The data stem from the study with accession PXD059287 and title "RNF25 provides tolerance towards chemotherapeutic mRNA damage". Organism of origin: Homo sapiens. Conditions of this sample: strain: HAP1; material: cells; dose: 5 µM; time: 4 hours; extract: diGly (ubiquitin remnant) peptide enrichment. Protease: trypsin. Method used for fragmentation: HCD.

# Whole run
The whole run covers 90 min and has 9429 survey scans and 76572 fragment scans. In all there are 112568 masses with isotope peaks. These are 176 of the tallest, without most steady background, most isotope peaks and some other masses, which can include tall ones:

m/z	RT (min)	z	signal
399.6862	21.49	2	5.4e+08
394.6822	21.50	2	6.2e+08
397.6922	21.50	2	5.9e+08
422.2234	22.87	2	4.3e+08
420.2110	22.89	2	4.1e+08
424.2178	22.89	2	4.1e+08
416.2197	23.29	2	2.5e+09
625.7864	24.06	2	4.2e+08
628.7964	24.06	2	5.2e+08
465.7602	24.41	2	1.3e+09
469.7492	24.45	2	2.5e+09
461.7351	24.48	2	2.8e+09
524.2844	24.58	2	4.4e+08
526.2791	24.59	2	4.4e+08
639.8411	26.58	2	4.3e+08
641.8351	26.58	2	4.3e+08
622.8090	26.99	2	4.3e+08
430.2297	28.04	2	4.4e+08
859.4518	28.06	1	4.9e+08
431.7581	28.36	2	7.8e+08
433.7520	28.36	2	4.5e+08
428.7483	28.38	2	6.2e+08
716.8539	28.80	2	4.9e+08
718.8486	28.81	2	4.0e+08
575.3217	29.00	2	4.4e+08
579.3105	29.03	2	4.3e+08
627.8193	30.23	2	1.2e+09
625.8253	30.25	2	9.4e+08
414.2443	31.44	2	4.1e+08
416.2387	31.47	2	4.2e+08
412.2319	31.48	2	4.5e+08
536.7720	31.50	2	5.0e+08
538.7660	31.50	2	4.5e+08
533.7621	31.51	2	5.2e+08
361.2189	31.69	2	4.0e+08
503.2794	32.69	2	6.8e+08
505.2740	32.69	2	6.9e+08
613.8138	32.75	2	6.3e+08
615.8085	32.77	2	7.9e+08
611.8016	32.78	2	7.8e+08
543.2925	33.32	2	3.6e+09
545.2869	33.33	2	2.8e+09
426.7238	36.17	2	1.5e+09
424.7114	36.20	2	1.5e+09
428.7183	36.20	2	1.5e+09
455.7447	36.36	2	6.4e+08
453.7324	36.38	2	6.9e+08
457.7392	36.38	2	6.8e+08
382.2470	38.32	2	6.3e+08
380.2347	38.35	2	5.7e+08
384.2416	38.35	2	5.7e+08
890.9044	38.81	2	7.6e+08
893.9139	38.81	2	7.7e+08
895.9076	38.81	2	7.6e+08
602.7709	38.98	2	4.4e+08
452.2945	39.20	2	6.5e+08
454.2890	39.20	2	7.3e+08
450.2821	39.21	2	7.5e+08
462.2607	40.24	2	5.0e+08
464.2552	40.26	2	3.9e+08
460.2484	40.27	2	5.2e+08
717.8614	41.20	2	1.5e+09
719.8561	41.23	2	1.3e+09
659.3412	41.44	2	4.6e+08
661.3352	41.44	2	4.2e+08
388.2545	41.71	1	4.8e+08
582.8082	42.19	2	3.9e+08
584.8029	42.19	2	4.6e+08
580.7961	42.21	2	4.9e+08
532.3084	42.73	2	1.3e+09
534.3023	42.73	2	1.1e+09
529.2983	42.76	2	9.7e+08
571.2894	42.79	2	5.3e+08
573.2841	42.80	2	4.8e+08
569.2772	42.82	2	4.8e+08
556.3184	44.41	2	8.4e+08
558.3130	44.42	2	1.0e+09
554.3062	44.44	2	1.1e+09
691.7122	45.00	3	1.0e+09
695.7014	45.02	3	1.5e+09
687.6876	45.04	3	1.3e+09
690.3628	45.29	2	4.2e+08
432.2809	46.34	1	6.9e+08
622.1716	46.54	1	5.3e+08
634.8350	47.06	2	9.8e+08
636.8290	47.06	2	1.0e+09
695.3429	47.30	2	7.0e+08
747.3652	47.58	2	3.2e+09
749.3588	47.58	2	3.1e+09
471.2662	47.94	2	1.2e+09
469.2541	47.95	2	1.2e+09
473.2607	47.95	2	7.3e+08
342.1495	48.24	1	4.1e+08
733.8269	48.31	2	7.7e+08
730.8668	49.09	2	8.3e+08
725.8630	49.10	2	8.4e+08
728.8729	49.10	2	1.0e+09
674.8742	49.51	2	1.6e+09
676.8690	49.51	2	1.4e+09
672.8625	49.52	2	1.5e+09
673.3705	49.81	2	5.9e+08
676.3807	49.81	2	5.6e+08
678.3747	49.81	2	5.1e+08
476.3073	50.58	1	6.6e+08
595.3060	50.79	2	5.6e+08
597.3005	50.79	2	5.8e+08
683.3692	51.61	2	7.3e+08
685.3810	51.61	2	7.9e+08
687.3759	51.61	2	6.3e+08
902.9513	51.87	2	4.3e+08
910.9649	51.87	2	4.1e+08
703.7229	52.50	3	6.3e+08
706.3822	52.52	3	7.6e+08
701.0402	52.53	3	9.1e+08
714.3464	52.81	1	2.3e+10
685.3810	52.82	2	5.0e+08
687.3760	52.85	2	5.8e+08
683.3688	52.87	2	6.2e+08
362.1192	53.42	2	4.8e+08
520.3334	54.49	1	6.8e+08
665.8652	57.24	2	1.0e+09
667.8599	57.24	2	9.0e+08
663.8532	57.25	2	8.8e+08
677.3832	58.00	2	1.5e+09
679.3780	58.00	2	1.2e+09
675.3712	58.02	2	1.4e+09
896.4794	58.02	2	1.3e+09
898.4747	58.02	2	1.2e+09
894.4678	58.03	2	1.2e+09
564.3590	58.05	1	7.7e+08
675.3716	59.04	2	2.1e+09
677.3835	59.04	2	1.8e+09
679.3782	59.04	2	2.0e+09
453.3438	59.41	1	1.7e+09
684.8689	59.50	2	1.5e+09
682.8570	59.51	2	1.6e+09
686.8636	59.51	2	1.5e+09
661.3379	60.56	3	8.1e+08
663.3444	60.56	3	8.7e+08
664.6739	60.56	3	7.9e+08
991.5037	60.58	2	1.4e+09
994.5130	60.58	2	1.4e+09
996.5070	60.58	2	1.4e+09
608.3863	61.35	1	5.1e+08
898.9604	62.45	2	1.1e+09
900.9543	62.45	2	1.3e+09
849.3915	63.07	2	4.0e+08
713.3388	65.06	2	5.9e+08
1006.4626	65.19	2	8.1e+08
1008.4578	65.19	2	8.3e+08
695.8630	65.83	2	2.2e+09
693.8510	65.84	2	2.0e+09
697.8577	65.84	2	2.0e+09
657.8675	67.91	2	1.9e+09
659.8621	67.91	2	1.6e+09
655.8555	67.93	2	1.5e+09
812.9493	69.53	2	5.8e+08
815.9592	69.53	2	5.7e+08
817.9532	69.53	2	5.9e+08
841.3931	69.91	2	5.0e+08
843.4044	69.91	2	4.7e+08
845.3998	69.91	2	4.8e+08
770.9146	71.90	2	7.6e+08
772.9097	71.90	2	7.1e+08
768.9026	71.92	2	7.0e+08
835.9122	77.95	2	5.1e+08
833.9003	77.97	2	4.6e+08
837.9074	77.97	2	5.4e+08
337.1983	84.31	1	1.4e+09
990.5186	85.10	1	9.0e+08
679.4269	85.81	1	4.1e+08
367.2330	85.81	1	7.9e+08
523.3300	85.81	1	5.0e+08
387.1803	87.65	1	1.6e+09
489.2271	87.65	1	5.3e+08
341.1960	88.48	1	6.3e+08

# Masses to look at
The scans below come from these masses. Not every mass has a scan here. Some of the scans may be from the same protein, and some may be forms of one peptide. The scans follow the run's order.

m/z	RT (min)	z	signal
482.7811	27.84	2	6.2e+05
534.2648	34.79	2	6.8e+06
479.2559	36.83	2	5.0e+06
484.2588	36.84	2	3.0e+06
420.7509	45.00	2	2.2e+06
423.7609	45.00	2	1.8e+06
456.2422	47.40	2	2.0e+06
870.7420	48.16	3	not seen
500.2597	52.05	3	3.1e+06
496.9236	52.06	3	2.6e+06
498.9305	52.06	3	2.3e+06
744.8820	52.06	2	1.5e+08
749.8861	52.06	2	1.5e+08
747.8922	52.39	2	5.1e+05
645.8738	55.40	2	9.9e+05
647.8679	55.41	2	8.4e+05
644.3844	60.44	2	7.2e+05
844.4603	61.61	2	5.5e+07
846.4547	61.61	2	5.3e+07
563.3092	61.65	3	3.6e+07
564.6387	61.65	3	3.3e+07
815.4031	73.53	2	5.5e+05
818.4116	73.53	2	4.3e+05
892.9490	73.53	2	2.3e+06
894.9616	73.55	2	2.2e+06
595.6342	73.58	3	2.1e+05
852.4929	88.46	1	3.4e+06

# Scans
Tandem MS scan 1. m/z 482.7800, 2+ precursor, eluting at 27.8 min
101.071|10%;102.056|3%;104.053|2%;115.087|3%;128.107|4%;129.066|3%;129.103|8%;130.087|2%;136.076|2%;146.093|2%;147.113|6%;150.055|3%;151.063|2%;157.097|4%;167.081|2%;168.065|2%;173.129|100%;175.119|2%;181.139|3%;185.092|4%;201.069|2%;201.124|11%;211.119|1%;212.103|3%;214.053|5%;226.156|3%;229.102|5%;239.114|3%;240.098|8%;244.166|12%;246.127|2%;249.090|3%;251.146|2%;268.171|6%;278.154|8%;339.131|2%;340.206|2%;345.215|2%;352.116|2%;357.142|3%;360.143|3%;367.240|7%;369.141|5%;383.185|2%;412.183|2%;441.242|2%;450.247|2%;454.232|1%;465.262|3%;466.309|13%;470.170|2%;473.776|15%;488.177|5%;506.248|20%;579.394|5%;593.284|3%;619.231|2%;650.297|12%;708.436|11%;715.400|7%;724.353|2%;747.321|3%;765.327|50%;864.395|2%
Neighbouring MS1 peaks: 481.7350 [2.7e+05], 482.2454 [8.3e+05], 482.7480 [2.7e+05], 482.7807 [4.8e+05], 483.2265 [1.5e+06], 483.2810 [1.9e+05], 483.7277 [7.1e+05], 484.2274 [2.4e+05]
Candidate: QQEIVVSR(+6.02) (99%)
Fragment annotation: precursor-H2O 2+ (473.776); y(4) (466.309); y(6) (708.436); a(1) (101.071); b(2)-NH3 (240.098); y(3) (367.240); y(2) (268.171); y(5) (579.394); b(3)-NH3 (369.141); y(1) (181.139); b(2)-H2O (239.114); immonium E (102.056); y(2)-NH3 (251.146)

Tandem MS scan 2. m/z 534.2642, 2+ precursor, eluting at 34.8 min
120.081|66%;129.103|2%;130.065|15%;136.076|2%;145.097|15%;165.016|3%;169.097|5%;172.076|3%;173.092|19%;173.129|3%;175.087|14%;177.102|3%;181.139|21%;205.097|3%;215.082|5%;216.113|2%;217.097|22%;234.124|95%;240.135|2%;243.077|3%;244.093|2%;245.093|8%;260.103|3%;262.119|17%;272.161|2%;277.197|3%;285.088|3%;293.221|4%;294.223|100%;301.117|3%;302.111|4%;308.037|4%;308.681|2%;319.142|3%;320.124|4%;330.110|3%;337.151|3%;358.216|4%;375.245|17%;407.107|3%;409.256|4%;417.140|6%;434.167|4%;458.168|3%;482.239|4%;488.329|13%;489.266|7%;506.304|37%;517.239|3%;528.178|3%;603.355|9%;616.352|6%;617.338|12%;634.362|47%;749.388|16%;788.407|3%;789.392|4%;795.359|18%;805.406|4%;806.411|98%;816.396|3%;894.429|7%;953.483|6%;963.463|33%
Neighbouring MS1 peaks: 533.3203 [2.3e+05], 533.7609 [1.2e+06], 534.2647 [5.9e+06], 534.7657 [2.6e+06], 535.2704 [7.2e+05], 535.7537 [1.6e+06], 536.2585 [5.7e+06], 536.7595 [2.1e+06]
Candidate: NFGDQPDIR(+6.02) (99%)
Fragment annotation: y(2) (294.223); y(7) (806.411); a(2) (234.124); immonium F (120.081); y(5) (634.362); y(4) (506.304); y(1) (181.139); b(2) (262.119); y(6) (749.388); y(5)-NH3 (617.338); b(2)-NH3 (245.093); b(4)-NH3 (417.140); y(5)-H2O (616.352); y(8) (953.483); int. FGD (320.124); b(3)-NH3 (302.111); y(7)-NH3 (789.392); b(4) (434.167); y(7)-H2O (788.407); y(2)-NH3 (277.197); int. FG (205.097); b(3) (319.142); int. GDQ (301.117); int. FG-CO (177.102); y(5)-H2O 2+ (308.681); int. DQ (244.093)

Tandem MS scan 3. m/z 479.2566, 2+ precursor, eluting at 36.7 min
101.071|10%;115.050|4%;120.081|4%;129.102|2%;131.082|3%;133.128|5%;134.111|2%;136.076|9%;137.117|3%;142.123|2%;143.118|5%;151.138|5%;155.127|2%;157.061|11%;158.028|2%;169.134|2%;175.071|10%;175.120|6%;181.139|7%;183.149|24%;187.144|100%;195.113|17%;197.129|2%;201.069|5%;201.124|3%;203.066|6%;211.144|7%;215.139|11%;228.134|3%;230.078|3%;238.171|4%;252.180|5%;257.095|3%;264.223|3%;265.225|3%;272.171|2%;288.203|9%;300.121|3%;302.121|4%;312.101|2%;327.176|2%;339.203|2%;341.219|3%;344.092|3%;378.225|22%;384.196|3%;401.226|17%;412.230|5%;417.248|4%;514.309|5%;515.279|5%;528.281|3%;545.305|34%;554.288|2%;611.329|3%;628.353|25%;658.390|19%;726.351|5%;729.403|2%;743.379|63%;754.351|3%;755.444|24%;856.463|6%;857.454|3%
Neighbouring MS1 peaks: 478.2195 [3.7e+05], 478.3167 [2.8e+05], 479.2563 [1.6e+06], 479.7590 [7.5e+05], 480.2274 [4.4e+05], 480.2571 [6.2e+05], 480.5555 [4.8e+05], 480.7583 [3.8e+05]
Candidate: SDPIQEIR (99%)
Fragment annotation: y(4) (545.305); y(6) (755.444); y(6) 2+ (378.225); y(5) (658.390); a(2) (175.071); immonium Q (101.071); y(2) (288.203); b(2) (203.066); y(1) (175.120); y(3) (417.248); y(4)-NH3 (528.281); b(3) (300.121); int. PIQ (339.203)

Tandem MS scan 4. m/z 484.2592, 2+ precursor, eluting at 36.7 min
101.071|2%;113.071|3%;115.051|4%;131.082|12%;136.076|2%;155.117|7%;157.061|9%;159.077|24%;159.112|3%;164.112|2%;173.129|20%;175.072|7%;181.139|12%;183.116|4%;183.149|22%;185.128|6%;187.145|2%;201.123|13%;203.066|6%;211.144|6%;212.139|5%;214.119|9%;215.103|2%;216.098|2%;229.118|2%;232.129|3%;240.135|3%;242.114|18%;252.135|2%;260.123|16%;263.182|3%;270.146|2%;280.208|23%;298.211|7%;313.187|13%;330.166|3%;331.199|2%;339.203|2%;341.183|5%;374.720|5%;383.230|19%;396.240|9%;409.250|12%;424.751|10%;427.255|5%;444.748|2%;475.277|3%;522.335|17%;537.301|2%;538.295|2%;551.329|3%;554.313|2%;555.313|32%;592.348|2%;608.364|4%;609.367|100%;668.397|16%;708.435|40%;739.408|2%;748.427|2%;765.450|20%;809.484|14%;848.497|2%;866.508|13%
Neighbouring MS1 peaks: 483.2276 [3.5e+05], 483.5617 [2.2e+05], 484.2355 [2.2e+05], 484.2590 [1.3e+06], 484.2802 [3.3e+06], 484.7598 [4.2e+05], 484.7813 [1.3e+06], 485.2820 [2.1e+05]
Against scan 3, this peptide measures about 10.01 Da heavier. The peaks in common include scan 3's b(2). Shifted by that mass: scan 3's y(1) to 185.128, y(2) to 298.211, y(3) to 427.255, y(4) to 555.313, y(5) to 668.397.
Candidate: SDPIQEIR(+10.01) (99%)
Fragment annotation: y(4) (555.313); y(6) (765.450); y(6) 2+ (383.230); y(5) (668.397); y(2) (298.211); a(2) (175.072); b(2) (203.066); y(1) (185.128); y(6)-NH3 2+ (374.720); y(3) (427.255); immonium Q (101.071); y(4)-H2O (537.301); y(6)-NH3 (748.427); int. PIQ (339.203)

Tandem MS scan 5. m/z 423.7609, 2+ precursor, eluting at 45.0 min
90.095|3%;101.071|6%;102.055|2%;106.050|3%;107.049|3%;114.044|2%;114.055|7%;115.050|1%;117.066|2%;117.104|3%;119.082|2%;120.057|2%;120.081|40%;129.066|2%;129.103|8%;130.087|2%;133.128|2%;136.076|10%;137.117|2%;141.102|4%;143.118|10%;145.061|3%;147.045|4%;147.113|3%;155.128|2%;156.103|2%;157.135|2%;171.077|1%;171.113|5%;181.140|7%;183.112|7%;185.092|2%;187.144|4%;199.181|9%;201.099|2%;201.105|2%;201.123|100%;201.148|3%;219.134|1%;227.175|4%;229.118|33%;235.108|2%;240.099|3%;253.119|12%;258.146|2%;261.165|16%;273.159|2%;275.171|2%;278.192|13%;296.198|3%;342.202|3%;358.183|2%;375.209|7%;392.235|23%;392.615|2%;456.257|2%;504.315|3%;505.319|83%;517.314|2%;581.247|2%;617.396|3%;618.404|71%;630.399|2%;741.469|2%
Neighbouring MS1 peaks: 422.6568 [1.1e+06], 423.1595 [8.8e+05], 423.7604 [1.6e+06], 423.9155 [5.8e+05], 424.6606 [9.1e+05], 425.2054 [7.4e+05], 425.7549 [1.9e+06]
Candidate: DLILNPR(+6.02) (99%)
Fragment annotation: a(2) (201.123); y(4) (505.319); y(5) (618.404); b(2) (229.118); y(3) (392.235); y(2)-NH3 (261.165); y(2) (278.192); int. LI-CO (199.181); y(1) (181.140); y(3)-NH3 (375.209); int. LI (227.175); b(3) (342.202)

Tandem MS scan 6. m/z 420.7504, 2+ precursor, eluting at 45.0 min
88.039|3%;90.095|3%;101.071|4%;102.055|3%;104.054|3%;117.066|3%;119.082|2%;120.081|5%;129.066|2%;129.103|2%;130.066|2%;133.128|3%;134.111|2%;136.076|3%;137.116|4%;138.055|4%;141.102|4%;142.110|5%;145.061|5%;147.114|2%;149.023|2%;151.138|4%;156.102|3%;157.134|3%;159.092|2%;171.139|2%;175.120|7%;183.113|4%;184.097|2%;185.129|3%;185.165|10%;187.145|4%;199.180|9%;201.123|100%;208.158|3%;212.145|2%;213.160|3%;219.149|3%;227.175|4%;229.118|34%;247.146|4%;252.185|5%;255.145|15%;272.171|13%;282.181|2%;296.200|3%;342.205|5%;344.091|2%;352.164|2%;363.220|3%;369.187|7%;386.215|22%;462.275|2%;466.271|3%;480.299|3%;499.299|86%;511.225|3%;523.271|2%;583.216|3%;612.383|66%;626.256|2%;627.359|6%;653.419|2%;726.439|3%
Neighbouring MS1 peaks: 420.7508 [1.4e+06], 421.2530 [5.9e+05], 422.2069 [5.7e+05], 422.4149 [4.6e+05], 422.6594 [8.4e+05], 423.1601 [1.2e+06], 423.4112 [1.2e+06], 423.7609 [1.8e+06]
Compared with scan 5, this peptide measures about 6.02 Da lighter. Recurring here: scan 5's b(2) and b(3). Moved by the same mass: scan 5's y(1) to 175.120, y(2) to 272.171, y(3) to 386.215, y(4) to 499.299, y(5) to 612.383.
Candidate: DLILNPR (95%)
Fragment annotation: a(2) (201.123); y(4) (499.299); y(5) (612.383); b(2) (229.118); y(3) (386.215); y(2)-NH3 (255.145); y(2) (272.171); int. LI-CO (199.180); y(1) (175.120); y(3)-NH3 (369.187); b(3) (342.205); int. LI (227.175); a(1) (88.039)

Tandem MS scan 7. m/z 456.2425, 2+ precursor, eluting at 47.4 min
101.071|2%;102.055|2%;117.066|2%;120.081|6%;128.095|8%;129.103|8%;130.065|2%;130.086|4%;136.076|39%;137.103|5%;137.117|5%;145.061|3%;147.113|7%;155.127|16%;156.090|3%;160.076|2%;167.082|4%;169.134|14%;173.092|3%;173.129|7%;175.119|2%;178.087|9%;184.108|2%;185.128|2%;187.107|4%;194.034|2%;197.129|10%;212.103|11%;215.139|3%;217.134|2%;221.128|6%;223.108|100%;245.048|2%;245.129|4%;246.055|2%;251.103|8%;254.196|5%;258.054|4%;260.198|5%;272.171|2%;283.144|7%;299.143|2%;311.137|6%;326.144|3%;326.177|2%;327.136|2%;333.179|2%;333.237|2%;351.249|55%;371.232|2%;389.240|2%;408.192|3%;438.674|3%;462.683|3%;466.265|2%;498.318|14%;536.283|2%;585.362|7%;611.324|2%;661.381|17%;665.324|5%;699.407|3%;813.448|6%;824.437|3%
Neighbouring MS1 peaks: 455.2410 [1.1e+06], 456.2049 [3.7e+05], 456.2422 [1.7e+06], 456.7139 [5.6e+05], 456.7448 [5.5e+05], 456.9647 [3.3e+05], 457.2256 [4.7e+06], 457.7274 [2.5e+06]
Candidate: SYYFPVK(+8.01) (99%)
Fragment annotation: a(2) (223.108); y(3) (351.249); immonium Y (136.076); y(5) (661.381); y(1) (155.127); y(4) (498.318); int. PV-CO (169.134); int. PV (197.129); b(2) (251.103); int. YF-CO (283.144); immonium F (120.081); int. YF (311.137); y(2) (254.196); y(1)-H2O (137.117); int. FP (245.129); int. YFP (408.192); y(6) (824.437); int. FP-CO (217.134); y(3)-H2O (333.237); int. YY (327.136)

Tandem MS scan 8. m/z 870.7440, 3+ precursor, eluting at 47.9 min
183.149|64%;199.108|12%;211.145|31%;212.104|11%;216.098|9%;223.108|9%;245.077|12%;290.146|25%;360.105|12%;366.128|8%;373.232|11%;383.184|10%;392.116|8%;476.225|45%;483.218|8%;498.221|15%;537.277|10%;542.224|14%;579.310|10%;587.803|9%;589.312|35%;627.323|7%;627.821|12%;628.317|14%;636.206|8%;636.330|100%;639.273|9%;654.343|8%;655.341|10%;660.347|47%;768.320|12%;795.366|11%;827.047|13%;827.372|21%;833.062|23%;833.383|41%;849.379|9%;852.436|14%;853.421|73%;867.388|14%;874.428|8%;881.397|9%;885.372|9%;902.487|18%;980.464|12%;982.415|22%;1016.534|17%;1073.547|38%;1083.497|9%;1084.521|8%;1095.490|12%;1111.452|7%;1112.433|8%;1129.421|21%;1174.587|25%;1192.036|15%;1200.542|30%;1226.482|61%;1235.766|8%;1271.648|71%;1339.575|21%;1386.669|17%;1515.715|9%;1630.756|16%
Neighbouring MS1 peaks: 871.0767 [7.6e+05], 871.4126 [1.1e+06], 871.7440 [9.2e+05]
Candidate: LPPNTNDEVDEDPTGNK(+114.04)ALWDR (99%)
Fragment annotation: y(10) 2+ (636.330); y(10) (1271.648); a(2) (183.149); y(5) (660.347); y(3) (476.225); y(8) (1073.547); y(4) (589.312); b(2) (211.145); y(20) 2+ (1200.542); y(9) (1174.587); y(2) (290.146); b(12) (1339.575); y(6) (902.487); y(11) (1386.669); y(7) (1016.534); y(13) (1630.756); y(20)-NH3 2+ (1192.036); int. PNTND (542.224); y(10)-NH3 2+ isotope (628.317); y(10)-NH3 2+ (627.821); b(9) (980.464); b(10) (1095.490); int. PT (199.108); int. DED (360.105); int. DE (245.077); int. PN (212.104); y(8) 2+ (537.277); y(9) 2+ (587.803); int. PPNTND (639.273); y(12) (1515.715); int. NT (216.098); b(8) (881.397); y(10)-H2O 2+ (627.323)

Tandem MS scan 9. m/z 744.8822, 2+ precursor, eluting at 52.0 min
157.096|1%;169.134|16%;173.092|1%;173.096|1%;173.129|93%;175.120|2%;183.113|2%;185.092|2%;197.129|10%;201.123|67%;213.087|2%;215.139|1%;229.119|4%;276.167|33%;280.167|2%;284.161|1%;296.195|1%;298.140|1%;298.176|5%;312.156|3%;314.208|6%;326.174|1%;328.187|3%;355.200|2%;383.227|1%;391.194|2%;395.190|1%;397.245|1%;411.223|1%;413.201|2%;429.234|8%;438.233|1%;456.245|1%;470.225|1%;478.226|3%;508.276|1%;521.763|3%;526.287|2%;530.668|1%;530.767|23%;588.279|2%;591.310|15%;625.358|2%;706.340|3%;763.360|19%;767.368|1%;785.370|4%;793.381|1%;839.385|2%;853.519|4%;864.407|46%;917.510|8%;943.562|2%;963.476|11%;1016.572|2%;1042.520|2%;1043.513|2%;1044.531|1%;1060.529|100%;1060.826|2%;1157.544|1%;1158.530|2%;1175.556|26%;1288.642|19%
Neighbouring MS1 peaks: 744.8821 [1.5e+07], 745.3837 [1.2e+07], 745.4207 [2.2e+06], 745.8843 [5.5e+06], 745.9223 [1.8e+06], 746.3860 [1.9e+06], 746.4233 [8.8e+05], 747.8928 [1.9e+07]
Candidate: TVLDPVTGDLSDTR (99%)
Fragment annotation: y(10) (1060.529); a(2) (173.129); b(2) (201.123); y(8) (864.407); y(2) (276.167); y(11) (1175.556); y(10) 2+ (530.767); y(12) (1288.642); y(7) (763.360); int. PV-CO (169.134); y(5) (591.310); y(9) (963.476); int. PV (197.129); b(4) (429.234); b(3) (314.208); int. PVT (298.176); int. LD (229.119); y(6) (706.340); int. DPV (312.156); y(10)-H2O 2+ (521.763); y(4) (478.226); int. VLD (328.187); y(10)-H2O (1042.520); b(5) (526.287); y(1) (175.120); y(3) (391.194); int. DP (213.087); b(2)-H2O (183.113); b(6) (625.358); int. PVT-H2O (280.167); int. PVTG (355.200); int. DP-CO (185.092); int. DPVT (413.201); y(11)-NH3 (1158.530); y(11) 2+ (588.279); int. LDP (326.174); int. PVTGD (470.225); b(5)-H2O (508.276); b(4)-H2O (411.223); b(3)-H2O (296.195); y(11)-H2O (1157.544)

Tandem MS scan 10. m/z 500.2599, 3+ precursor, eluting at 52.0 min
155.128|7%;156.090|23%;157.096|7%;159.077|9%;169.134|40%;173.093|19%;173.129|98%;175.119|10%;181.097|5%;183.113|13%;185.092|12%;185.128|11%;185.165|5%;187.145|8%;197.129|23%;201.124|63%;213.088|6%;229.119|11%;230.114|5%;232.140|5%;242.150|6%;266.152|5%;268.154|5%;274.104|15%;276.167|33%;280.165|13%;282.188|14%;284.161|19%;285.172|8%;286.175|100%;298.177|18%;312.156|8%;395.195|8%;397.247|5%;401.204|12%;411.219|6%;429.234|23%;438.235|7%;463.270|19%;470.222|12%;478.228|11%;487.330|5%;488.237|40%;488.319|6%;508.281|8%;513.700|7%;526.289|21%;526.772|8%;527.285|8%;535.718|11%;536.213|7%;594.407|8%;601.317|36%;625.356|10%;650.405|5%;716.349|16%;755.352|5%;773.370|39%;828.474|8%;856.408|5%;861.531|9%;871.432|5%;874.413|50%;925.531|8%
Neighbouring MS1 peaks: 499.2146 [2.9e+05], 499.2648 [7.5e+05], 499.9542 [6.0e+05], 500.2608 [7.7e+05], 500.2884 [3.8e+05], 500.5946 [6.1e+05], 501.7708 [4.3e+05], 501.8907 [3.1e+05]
Relative to scan 9, the neutral mass is about 10.01 Da heavier. The peaks in common include scan 9's b(2), b(4), b(5) and b(6). Moved by the same mass: scan 9's y(1) to 185.128, y(2) to 286.175, y(3) to 401.204, y(4) to 488.237, y(5) to 601.317.
Candidate: TVLDPVTGDLSDTR(+10.01) (99%)
Fragment annotation: y(2) (286.175); a(2) (173.129); b(2) (201.124); y(8) (874.413); y(4) (488.237); int. PV-CO (169.134); y(7) (773.370); y(5) (601.317); b(4) (429.234); int. PV (197.129); b(5) (526.289); int. PVT (298.177); y(6) (716.349); int. TGD (274.104); int. PVT-H2O (280.165); b(2)-H2O (183.113); y(4)-H2O (470.222); int. DP-CO (185.092); y(3) (401.204); y(1) (185.128); int. LD (229.119); b(6) (625.356); int. TG (159.077); b(5)-H2O (508.281); int. DPV (312.156); y(10)-H2O 2+ (526.772); b(4)-H2O (411.219); int. DP (213.088); y(7)-H2O (755.352); y(8)-H2O (856.408)

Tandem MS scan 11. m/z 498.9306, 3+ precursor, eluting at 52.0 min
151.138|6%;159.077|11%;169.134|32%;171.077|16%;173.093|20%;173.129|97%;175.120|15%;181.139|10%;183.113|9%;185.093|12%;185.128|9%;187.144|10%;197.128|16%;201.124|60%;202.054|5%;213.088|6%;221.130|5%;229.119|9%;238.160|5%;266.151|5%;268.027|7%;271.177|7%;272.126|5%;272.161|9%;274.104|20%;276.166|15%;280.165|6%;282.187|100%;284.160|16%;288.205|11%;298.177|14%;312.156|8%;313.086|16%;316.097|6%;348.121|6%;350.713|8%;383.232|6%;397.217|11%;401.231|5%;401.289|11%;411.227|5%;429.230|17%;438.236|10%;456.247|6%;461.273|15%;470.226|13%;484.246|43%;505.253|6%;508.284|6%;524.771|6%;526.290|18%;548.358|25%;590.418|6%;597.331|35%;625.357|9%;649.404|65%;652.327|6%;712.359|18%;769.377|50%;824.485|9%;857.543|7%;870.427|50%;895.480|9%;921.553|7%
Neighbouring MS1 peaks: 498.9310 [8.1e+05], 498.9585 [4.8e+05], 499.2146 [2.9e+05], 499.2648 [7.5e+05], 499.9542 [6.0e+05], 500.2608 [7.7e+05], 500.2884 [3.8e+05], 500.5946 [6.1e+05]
Relative to scan 9, the neutral mass is about 6.02 Da heavier. Recurring here: scan 9's b(2), b(5) and b(6). Moved by the same mass: that scan's y(1) to 181.139, y(2) to 282.187, y(3) to 397.217, y(4) to 484.246, y(5) to 597.331.
Candidate: TVLDPVTGDLSDTR(+6.02) (99%)
Fragment annotation: y(2) (282.187); a(2) (173.129); b(2) (201.124); y(7) (769.377); y(8) (870.427); y(4) (484.246); y(5) (597.331); int. PV-CO (169.134); int. TGD (274.104); b(5) (526.290); y(6) (712.359); int. PV (197.128); int. PVT (298.177); int. PVTGD (470.226); int. DP-CO (185.093); int. TG (159.077); y(3) (397.217); y(1) (181.139); b(2)-H2O (183.113); int. LD (229.119); b(6) (625.357); int. DPV (312.156); int. PVT-H2O (280.165); int. DP (213.088); y(10)-H2O 2+ (524.771); b(4)-H2O (411.227)

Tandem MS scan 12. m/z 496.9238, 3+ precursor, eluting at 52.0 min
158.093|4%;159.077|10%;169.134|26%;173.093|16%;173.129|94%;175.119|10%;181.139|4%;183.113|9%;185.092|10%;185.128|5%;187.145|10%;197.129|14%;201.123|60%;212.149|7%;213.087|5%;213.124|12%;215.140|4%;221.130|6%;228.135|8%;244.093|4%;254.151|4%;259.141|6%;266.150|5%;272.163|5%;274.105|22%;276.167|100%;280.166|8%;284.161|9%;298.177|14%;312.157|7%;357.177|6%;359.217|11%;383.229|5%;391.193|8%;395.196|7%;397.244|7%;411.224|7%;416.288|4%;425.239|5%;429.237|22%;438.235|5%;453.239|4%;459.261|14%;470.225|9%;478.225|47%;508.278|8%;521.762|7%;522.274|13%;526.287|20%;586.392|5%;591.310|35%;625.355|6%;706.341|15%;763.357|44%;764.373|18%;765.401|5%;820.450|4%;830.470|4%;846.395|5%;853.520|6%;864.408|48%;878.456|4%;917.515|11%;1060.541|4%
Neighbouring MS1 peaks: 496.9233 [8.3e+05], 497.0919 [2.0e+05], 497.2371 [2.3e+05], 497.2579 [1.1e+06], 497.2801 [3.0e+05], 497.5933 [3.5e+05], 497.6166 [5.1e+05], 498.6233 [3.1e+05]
Same neutral mass as scan 9, in a different charge state and at about the same time. The peaks in common include scan 9's y(1), y(2), y(3), y(4), y(5), y(6), y(7) and y(8).
Candidate: TVLDPVTGDLSDTR (99%)
Fragment annotation: y(2) (276.167); a(2) (173.129); b(2) (201.123); y(8) (864.408); y(4) (478.225); y(7) (763.357); y(5) (591.310); int. PV-CO (169.134); int. TGD (274.105); b(4) (429.237); b(5) (526.287); y(6) (706.341); int. PV (197.129); int. PVT (298.177); int. TG (159.077); y(1) (175.119); int. DP-CO (185.092); int. PVTGD (470.225); b(2)-H2O (183.113); b(5)-H2O (508.278); int. PVT-H2O (280.166); y(3) (391.193); int. DPV (312.157); b(4)-H2O (411.224); y(10)-H2O 2+ (521.762); y(2)-NH3 (259.141); b(6) (625.355); int. VLDP (425.239); int. DP (213.087); y(8)-H2O (846.395); y(1)-NH3 (158.093)

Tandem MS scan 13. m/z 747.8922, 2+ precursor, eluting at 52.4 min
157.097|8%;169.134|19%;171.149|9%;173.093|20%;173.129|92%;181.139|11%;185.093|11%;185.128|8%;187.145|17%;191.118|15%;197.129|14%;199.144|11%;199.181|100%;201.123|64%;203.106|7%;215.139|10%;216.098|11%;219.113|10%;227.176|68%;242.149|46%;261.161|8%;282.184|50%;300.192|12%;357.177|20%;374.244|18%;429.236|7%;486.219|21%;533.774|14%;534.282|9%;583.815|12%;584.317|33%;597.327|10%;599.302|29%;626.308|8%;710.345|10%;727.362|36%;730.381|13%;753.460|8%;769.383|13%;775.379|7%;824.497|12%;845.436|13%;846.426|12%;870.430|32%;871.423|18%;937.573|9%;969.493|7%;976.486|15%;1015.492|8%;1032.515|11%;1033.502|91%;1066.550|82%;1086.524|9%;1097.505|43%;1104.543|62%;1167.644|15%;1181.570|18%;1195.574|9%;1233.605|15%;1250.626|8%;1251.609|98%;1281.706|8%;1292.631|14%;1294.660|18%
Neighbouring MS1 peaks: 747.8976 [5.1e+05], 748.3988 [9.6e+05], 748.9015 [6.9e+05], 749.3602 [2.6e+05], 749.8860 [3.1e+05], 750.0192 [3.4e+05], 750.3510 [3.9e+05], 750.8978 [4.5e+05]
Same neutral mass as scan 11, at another charge and at about the same time. The peaks in common include that scan's b(2), y(1), y(2), y(5), y(7) and y(8).
Candidate: TVLDPVTGDLSDTR(+6.02) (99%)
Fragment annotation: a(2) (173.129); y(10) (1066.550); b(2) (201.123); y(2) (282.184); y(8) (870.430); y(12) (1294.660); y(11) (1181.570); y(10) 2+ (533.774); y(7) (769.383); y(1) (181.139); y(5) (597.327); b(12)-H2O (1195.574); y(9) (969.493); b(4) (429.236)

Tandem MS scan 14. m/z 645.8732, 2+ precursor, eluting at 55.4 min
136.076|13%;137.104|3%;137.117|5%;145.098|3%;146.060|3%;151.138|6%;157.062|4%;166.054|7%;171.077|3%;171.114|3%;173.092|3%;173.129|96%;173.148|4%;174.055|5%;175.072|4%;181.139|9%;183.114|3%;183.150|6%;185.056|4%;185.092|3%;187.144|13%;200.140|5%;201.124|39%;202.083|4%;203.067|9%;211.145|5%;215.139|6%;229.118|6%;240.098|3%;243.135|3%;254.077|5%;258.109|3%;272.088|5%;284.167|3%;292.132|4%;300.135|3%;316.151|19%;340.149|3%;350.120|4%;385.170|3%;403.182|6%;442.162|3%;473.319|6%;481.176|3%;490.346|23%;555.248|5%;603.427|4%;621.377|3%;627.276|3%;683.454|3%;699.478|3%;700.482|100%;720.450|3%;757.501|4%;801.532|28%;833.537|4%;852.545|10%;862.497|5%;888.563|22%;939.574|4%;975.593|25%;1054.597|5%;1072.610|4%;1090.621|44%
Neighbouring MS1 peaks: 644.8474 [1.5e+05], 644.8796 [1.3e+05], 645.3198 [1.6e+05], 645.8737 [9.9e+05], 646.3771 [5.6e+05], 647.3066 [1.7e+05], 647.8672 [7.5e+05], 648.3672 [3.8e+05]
Candidate: SLDSSTPLPIVR(+6.02) (99%)
Fragment annotation: y(6) (700.482); a(2) (173.129); y(10) (1090.621); b(2) (201.124); y(7) (801.532); y(9) (975.593); y(4) (490.346); y(8) (888.563); b(3) (316.151); int. DS (203.067); y(1) (181.139); int. PL-CO (183.150); y(4)-NH3 (473.319); b(4) (403.182); int. LD (229.118); int. PL (211.145); int. SS (175.072); y(10)-H2O (1072.610); y(5) (603.427); int. SS-H2O (157.062); int. DS-H2O (185.056); b(4)-H2O (385.170); y(6)-NH3 (683.454); b(2)-H2O (183.114)

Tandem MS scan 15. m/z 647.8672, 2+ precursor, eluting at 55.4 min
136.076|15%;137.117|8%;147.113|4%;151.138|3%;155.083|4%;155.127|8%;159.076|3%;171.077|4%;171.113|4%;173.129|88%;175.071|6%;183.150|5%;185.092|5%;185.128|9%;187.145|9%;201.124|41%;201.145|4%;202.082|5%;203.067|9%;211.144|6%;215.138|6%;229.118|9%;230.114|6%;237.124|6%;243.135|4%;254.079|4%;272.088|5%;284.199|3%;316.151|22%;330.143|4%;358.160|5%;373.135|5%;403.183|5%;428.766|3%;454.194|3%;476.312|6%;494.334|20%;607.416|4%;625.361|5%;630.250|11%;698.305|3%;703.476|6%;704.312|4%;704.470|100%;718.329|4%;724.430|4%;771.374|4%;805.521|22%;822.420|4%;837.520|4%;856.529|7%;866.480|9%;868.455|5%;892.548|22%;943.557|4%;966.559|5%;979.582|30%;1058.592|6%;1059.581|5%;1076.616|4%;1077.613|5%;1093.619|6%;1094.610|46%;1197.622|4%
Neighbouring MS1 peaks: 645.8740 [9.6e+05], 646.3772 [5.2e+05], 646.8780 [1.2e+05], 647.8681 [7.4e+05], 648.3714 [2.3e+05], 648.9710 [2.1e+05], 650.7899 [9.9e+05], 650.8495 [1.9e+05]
Against scan 14, this peptide measures about 3.99 Da heavier. Recurring here: scan 14's b(2), b(3) and b(4). Shifted by that mass: that scan's y(1) to 185.128, y(4) to 494.334, y(5) to 607.416, y(6) to 704.470, y(7) to 805.521.
Candidate: SLDSSTPLPIVR(+10.01) (99%)
Fragment annotation: y(6) (704.470); a(2) (173.129); y(10) (1094.610); b(2) (201.124); y(9) (979.582); y(7) (805.521); b(3) (316.151); y(8) (892.548); y(4) (494.334); int. DS (203.067); y(1) (185.128); int. LD (229.118); int. SS (175.071); int. PL (211.144); int. PL-CO (183.150); b(4) (403.183); y(5) (607.416); y(2) (284.199)

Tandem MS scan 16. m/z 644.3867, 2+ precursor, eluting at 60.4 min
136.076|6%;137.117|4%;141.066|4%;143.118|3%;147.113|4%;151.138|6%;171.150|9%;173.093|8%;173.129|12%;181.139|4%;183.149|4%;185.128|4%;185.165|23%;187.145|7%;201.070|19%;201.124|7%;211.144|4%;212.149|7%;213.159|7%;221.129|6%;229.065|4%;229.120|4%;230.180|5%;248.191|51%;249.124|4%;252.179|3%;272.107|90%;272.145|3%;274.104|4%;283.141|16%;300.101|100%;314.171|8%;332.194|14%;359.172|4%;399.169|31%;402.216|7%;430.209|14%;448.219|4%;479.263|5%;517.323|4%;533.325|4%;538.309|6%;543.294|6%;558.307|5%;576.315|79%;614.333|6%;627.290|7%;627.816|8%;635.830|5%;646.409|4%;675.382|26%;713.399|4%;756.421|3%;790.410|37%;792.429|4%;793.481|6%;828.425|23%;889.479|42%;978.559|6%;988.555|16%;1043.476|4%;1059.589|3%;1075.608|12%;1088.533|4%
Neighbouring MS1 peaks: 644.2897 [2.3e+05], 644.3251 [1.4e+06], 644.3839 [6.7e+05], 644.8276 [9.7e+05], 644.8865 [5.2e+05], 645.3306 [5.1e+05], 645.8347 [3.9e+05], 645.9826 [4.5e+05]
Candidate: IVPGQFLAVDPK(+4.03) (85%)
Fragment annotation: y(2) (248.191); a(2) (185.165); y(10) (1075.608); b(2) (213.159); y(9) (978.559); y(10) 2+ (538.309); y(7) (793.481); y(1) (151.138); y(2)-H2O (230.180); y(5) (533.325); y(6) (646.409)

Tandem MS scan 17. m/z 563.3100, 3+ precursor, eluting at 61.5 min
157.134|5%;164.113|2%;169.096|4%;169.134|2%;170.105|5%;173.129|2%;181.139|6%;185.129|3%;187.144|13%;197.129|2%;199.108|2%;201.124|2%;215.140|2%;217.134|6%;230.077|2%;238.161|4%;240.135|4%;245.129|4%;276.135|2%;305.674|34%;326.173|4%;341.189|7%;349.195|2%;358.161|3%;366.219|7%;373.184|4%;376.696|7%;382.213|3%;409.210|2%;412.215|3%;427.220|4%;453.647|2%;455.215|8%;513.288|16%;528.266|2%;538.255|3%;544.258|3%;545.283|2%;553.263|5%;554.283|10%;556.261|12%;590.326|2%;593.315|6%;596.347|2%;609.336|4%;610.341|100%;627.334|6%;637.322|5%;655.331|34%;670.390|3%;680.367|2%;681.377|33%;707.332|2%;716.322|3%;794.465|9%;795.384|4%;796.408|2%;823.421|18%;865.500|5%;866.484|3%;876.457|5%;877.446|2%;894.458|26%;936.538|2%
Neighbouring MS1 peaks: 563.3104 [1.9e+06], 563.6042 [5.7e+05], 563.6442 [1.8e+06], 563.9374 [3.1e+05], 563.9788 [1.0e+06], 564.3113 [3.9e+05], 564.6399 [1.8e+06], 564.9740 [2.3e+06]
Candidate: TPVEEVPAAIAPFQGR(+6.02) (99%)
Fragment annotation: y(5) (610.341); y(5) 2+ (305.674); b(6) (655.331); y(6) (681.377); b(9) (894.458); b(8) (823.421); y(4) (513.288); b(5) (556.261); int. PVEEV (554.283); y(7) (794.465); int. PVEE (455.215); y(3) (366.219); y(6) 2+ (341.189); int. PF-CO (217.134); y(5)-NH3 (593.315); a(6) (627.334); y(1) (181.139); b(6)-H2O (637.322); y(8) (865.500); int. AI-CO (157.134); int. PVE (326.173); int. PA (169.096); b(4) (427.220); int. PAA (240.135); int. PF (245.129); y(2) (238.161); b(5)-H2O (538.255); int. AI (185.129); int. VEE (358.161); int. PV-CO (169.134); int. PV (197.129); b(4)-H2O (409.210); a(5) (528.266); b(2) (199.108); y(9) (936.538); y(3)-NH3 (349.195); int. FQ (276.135); y(1)-NH3 (164.113)

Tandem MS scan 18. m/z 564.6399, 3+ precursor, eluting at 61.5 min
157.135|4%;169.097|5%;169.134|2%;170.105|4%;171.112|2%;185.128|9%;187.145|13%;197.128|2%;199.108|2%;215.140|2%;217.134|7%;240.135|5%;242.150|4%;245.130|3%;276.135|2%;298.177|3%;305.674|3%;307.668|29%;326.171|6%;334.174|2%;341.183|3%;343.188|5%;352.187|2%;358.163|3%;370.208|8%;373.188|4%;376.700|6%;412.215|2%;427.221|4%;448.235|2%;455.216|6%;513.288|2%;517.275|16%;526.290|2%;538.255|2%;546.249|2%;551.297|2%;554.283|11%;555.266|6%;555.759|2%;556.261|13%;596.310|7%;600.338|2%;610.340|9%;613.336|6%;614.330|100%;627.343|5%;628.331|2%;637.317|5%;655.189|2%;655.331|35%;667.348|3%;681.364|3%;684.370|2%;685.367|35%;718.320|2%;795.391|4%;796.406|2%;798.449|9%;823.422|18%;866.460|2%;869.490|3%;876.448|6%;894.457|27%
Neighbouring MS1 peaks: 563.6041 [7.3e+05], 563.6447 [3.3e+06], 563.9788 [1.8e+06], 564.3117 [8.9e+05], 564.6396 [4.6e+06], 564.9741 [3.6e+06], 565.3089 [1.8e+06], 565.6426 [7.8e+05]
Compared with scan 17, the neutral mass is about 3.99 Da heavier. Recurring here: that scan's b(2), b(4), b(5), b(6), b(8) and b(9). Moved by the same mass: scan 17's y(1) to 185.128, y(2) to 242.150, y(3) to 370.208, y(4) to 517.275, y(5) to 614.330.
Candidate: TPVEEVPAAIAPFQGR(+10.01) (99%)
Fragment annotation: y(5) (614.330); y(6) (685.367); b(6) (655.331); y(5) 2+ (307.668); b(9) (894.457); b(8) (823.422); y(4) (517.275); b(5) (556.261); int. PVEEV (554.283); y(1) (185.128); y(7) (798.449); y(3) (370.208); int. PF-CO (217.134); int. PVEE (455.216); int. PVE (326.171); b(9)-H2O (876.448); b(6)-H2O (637.317); int. PA (169.097); y(6) 2+ (343.188); int. PAA (240.135); y(2) (242.150); b(4) (427.221); int. PFQ (373.188); int. PF (245.130); y(8) (869.490); int. VEE (358.163); b(3) (298.177); a(2) (171.112); int. PV (197.128); int. PV-CO (169.134); a(9) (866.460); b(2) (199.108); b(5)-H2O (538.255); int. FQ (276.135)

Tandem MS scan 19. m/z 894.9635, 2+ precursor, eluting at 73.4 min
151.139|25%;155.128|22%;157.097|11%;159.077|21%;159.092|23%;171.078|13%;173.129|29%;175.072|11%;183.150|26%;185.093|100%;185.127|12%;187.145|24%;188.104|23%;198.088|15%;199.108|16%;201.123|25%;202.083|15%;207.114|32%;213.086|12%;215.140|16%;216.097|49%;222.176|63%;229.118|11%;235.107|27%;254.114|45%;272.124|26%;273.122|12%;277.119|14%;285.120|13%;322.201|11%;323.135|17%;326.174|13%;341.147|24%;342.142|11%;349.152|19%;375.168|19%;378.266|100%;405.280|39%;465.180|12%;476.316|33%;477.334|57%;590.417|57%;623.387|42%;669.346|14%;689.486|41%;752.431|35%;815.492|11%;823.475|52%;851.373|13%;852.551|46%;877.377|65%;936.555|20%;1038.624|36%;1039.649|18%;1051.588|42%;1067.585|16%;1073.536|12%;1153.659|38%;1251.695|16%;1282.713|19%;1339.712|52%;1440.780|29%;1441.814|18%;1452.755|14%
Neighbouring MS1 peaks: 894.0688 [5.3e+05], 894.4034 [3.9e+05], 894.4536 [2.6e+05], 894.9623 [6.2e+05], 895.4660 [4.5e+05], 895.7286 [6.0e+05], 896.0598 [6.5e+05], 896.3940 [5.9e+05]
Candidate: FSNTGEDWYVLVGVAK(+4.03) (99%)
Fragment annotation: y(4) (378.266); y(2) (222.176); y(6) (590.417); y(5) (477.334); y(12) (1339.712); y(8) (852.551); y(7) (689.486); y(10) (1153.659); y(9) (1038.624); a(2) (207.114); y(13) (1440.780); b(2) (235.107); y(1) (151.139); immonium W (159.092); b(3) (349.152); y(11) (1282.713); int. DWY (465.180); int. NTG (273.122)

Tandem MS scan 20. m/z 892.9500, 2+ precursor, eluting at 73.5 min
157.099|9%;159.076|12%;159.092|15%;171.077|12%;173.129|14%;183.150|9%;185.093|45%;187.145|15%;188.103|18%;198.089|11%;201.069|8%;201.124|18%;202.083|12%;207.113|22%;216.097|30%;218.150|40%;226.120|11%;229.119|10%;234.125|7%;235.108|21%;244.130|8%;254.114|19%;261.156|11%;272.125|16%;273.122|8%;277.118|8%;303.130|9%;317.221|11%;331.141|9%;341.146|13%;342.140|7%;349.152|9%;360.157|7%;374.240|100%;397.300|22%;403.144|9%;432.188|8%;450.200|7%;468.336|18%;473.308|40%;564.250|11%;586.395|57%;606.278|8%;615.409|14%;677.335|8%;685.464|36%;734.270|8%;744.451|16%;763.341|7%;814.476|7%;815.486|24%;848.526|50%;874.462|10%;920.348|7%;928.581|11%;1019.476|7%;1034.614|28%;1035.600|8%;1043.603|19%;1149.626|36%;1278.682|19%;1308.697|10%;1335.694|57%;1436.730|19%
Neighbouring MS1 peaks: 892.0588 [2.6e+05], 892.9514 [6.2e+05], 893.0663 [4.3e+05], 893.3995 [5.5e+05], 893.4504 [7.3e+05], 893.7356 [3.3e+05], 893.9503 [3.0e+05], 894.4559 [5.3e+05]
Relative to scan 19, this peptide measures about 4.03 Da lighter. Recurring here: that scan's b(2) and b(3). Moved by the same mass: scan 19's y(2) to 218.150, y(4) to 374.240, y(5) to 473.308, y(6) to 586.395, y(7) to 685.464.
Candidate: FSNTGEDWYVLVGVAK (99%)
Fragment annotation: y(4) (374.240); y(6) (586.395); y(12) (1335.694); y(8) (848.526); y(5) (473.308); y(2) (218.150); y(10) (1149.626); y(7) (685.464); int. NT (216.097); y(9) (1034.614); a(2) (207.113); b(2) (235.108); y(11) (1278.682); y(13) (1436.730); int. NT-CO (188.103); y(2)-NH3 (201.124); immonium W (159.092); int. TG (159.076); int. SN (202.083); y(3) (317.221); int. DWYV (564.250); int. NT-H2O (198.089); int. TGED (403.144); int. SNT (303.130); b(3) (349.152); b(3)-H2O (331.141); int. VG (157.099); b(7)-NH3 (734.270); int. NTG (273.122); b(4)-H2O (432.188); b(8)-NH3 (920.348); b(4) (450.200)

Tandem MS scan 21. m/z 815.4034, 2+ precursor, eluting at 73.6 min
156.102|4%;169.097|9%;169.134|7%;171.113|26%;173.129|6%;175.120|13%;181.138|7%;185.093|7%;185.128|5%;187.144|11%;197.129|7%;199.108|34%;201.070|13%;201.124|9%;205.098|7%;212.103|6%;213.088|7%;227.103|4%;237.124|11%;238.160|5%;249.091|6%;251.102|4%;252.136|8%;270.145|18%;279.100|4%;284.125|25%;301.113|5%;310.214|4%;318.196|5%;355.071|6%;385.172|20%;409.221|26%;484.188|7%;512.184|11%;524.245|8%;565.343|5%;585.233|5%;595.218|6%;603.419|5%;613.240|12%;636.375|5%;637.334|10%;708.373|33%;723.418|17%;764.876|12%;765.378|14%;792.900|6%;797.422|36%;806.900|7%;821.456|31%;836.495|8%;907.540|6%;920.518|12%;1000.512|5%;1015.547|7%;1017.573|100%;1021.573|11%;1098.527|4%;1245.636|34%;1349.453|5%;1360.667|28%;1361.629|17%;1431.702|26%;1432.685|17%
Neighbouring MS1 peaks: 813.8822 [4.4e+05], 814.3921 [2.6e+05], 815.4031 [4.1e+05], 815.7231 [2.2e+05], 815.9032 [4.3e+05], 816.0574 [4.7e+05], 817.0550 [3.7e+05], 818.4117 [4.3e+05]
Candidate: TPADC[+125.0477]PVIAIDSFR (90%)
Fragment annotation: y(9) (1017.573); y(10) (1245.636); b(2) (199.108); y(6) (708.373); y(7) (821.456); y(11) (1360.667); a(2) (171.113); y(12) (1431.702); y(3) (409.221); int. PAD (284.125); b(4) (385.172); b(3) (270.145); y(13) 2+ isotope (765.378); y(1) (175.120); y(8) (920.518); y(13) 2+ (764.876); b(5) (613.240); int. PADC[+125.0477] (512.184); y(5) (637.334); int. PA (169.097); b(3)-H2O (252.136); y(4) (524.245); int. PV (197.129); int. PV-CO (169.134); precursor-NH3 2+ (806.900); b(5)-H2O (595.218); a(5) (585.233); int. IA (185.128); int. PVI (310.214)

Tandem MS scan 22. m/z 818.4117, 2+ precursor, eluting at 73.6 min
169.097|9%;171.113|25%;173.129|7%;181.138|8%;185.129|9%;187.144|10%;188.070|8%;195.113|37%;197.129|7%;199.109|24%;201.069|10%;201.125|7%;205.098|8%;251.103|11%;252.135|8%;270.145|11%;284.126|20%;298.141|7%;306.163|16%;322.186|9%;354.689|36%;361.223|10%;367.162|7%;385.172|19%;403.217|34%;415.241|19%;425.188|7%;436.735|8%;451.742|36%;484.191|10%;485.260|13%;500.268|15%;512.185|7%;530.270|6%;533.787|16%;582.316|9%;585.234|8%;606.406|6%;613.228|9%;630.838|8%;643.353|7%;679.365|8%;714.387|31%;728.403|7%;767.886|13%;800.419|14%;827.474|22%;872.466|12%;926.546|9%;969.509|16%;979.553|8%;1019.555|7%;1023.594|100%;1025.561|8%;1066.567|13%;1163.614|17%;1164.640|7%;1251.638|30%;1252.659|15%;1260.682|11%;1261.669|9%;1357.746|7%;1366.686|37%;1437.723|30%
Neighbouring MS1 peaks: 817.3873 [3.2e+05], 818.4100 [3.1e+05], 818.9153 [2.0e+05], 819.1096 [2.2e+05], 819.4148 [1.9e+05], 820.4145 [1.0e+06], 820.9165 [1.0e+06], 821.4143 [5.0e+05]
Relative to scan 21, this peptide measures about 6.02 Da heavier. Shared peaks include scan 21's b(2), b(3), b(4) and b(5). Moved by the same mass: scan 21's y(1) to 181.138, y(3) to 415.241, y(4) to 530.270, y(5) to 643.353, y(6) to 714.387.
Candidate: TPADC[+125.0477]PVIAIDSFR[+6.0201] (90%)
Fragment annotation: y(9) (1023.594); y(11) (1366.686); y(6) (714.387); y(12) (1437.723); y(10) (1251.638); a(2) (171.113); b(2) (199.109); y(7) (827.474); int. PAD (284.126); b(4) (385.172); y(3) (415.241); y(13) 2+ (767.886); b(3) (270.145); int. PA (169.097); y(8) (926.546); b(5) (613.228); int. IA (185.129); y(1) (181.138); b(3)-H2O (252.135); a(5) (585.234); b(4)-H2O (367.162); int. PV (197.129); y(5) (643.353); int. C[+125.0477]PV (425.188); int. PADC[+125.0477] (512.185); y(4) (530.270)

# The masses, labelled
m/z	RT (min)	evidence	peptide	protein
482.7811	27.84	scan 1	QQEIVVSR(+6.02)	SF3B3
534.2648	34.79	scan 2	NFGDQPDIR(+6.02)	SF3B3
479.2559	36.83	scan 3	SDPIQEIR	ERP44
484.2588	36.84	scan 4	SDPIQEIR(+10.01)	ERP44
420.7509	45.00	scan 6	DLILNPR	SF3B3
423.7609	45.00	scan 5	DLILNPR(+6.02)	SF3B3
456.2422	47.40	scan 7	SYYFPVK(+8.01)	SF3B3
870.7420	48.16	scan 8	LPPNTNDEVDEDPTGNK(+114.04)ALWDR	SF3B3
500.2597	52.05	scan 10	TVLDPVTGDLSDTR(+10.01)	SF3B3
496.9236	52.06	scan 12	TVLDPVTGDLSDTR	SF3B3
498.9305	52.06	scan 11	TVLDPVTGDLSDTR(+6.02)	SF3B3
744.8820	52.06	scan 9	TVLDPVTGDLSDTR	SF3B3
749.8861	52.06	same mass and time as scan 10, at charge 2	TVLDPVTGDLSDTR(+10.01)	SF3B3
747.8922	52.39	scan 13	TVLDPVTGDLSDTR(+6.02)	SF3B3
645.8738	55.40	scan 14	SLDSSTPLPIVR(+6.02)	URB2
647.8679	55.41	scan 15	SLDSSTPLPIVR(+10.01)	URB2
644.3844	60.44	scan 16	IVPGQFLAVDPK(+4.03)	SF3B3
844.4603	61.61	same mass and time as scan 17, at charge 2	TPVEEVPAAIAPFQGR(+6.02)	SF3B3
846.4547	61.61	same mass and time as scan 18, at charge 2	TPVEEVPAAIAPFQGR(+10.01)	SF3B3
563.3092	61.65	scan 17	TPVEEVPAAIAPFQGR(+6.02)	SF3B3
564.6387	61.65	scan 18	TPVEEVPAAIAPFQGR(+10.01)	SF3B3
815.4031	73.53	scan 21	TPADC[+125.0477]PVIAIDSFR	ERP44
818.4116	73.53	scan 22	TPADC[+125.0477]PVIAIDSFR[+6.0201]	ERP44
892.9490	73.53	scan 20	FSNTGEDWYVLVGVAK	SF3B3
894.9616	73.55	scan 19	FSNTGEDWYVLVGVAK(+4.03)	SF3B3
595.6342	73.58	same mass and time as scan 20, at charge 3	FSNTGEDWYVLVGVAK	SF3B3
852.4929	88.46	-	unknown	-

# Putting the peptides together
- Scans 1, 2, 5, 6, 7, 8, 9, 10, 11, 12, 13, 16, 17, 18, 19 and 20: 9 peptides of Splicing factor 3B subunit 3 (SF3B3, Q15393). These scans cover residues 27-34, 115-126, 260-268, 677-690, 896-918, 943-958, 1058-1079 and 1165-1171 of its 1217 residues.
- Scans 3, 4, 21 and 22: 2 peptides of Endoplasmic reticulum resident protein 44 (ERP44, Q9BS26). These scans cover residues 141-148 and 314-327 of its 406 residues.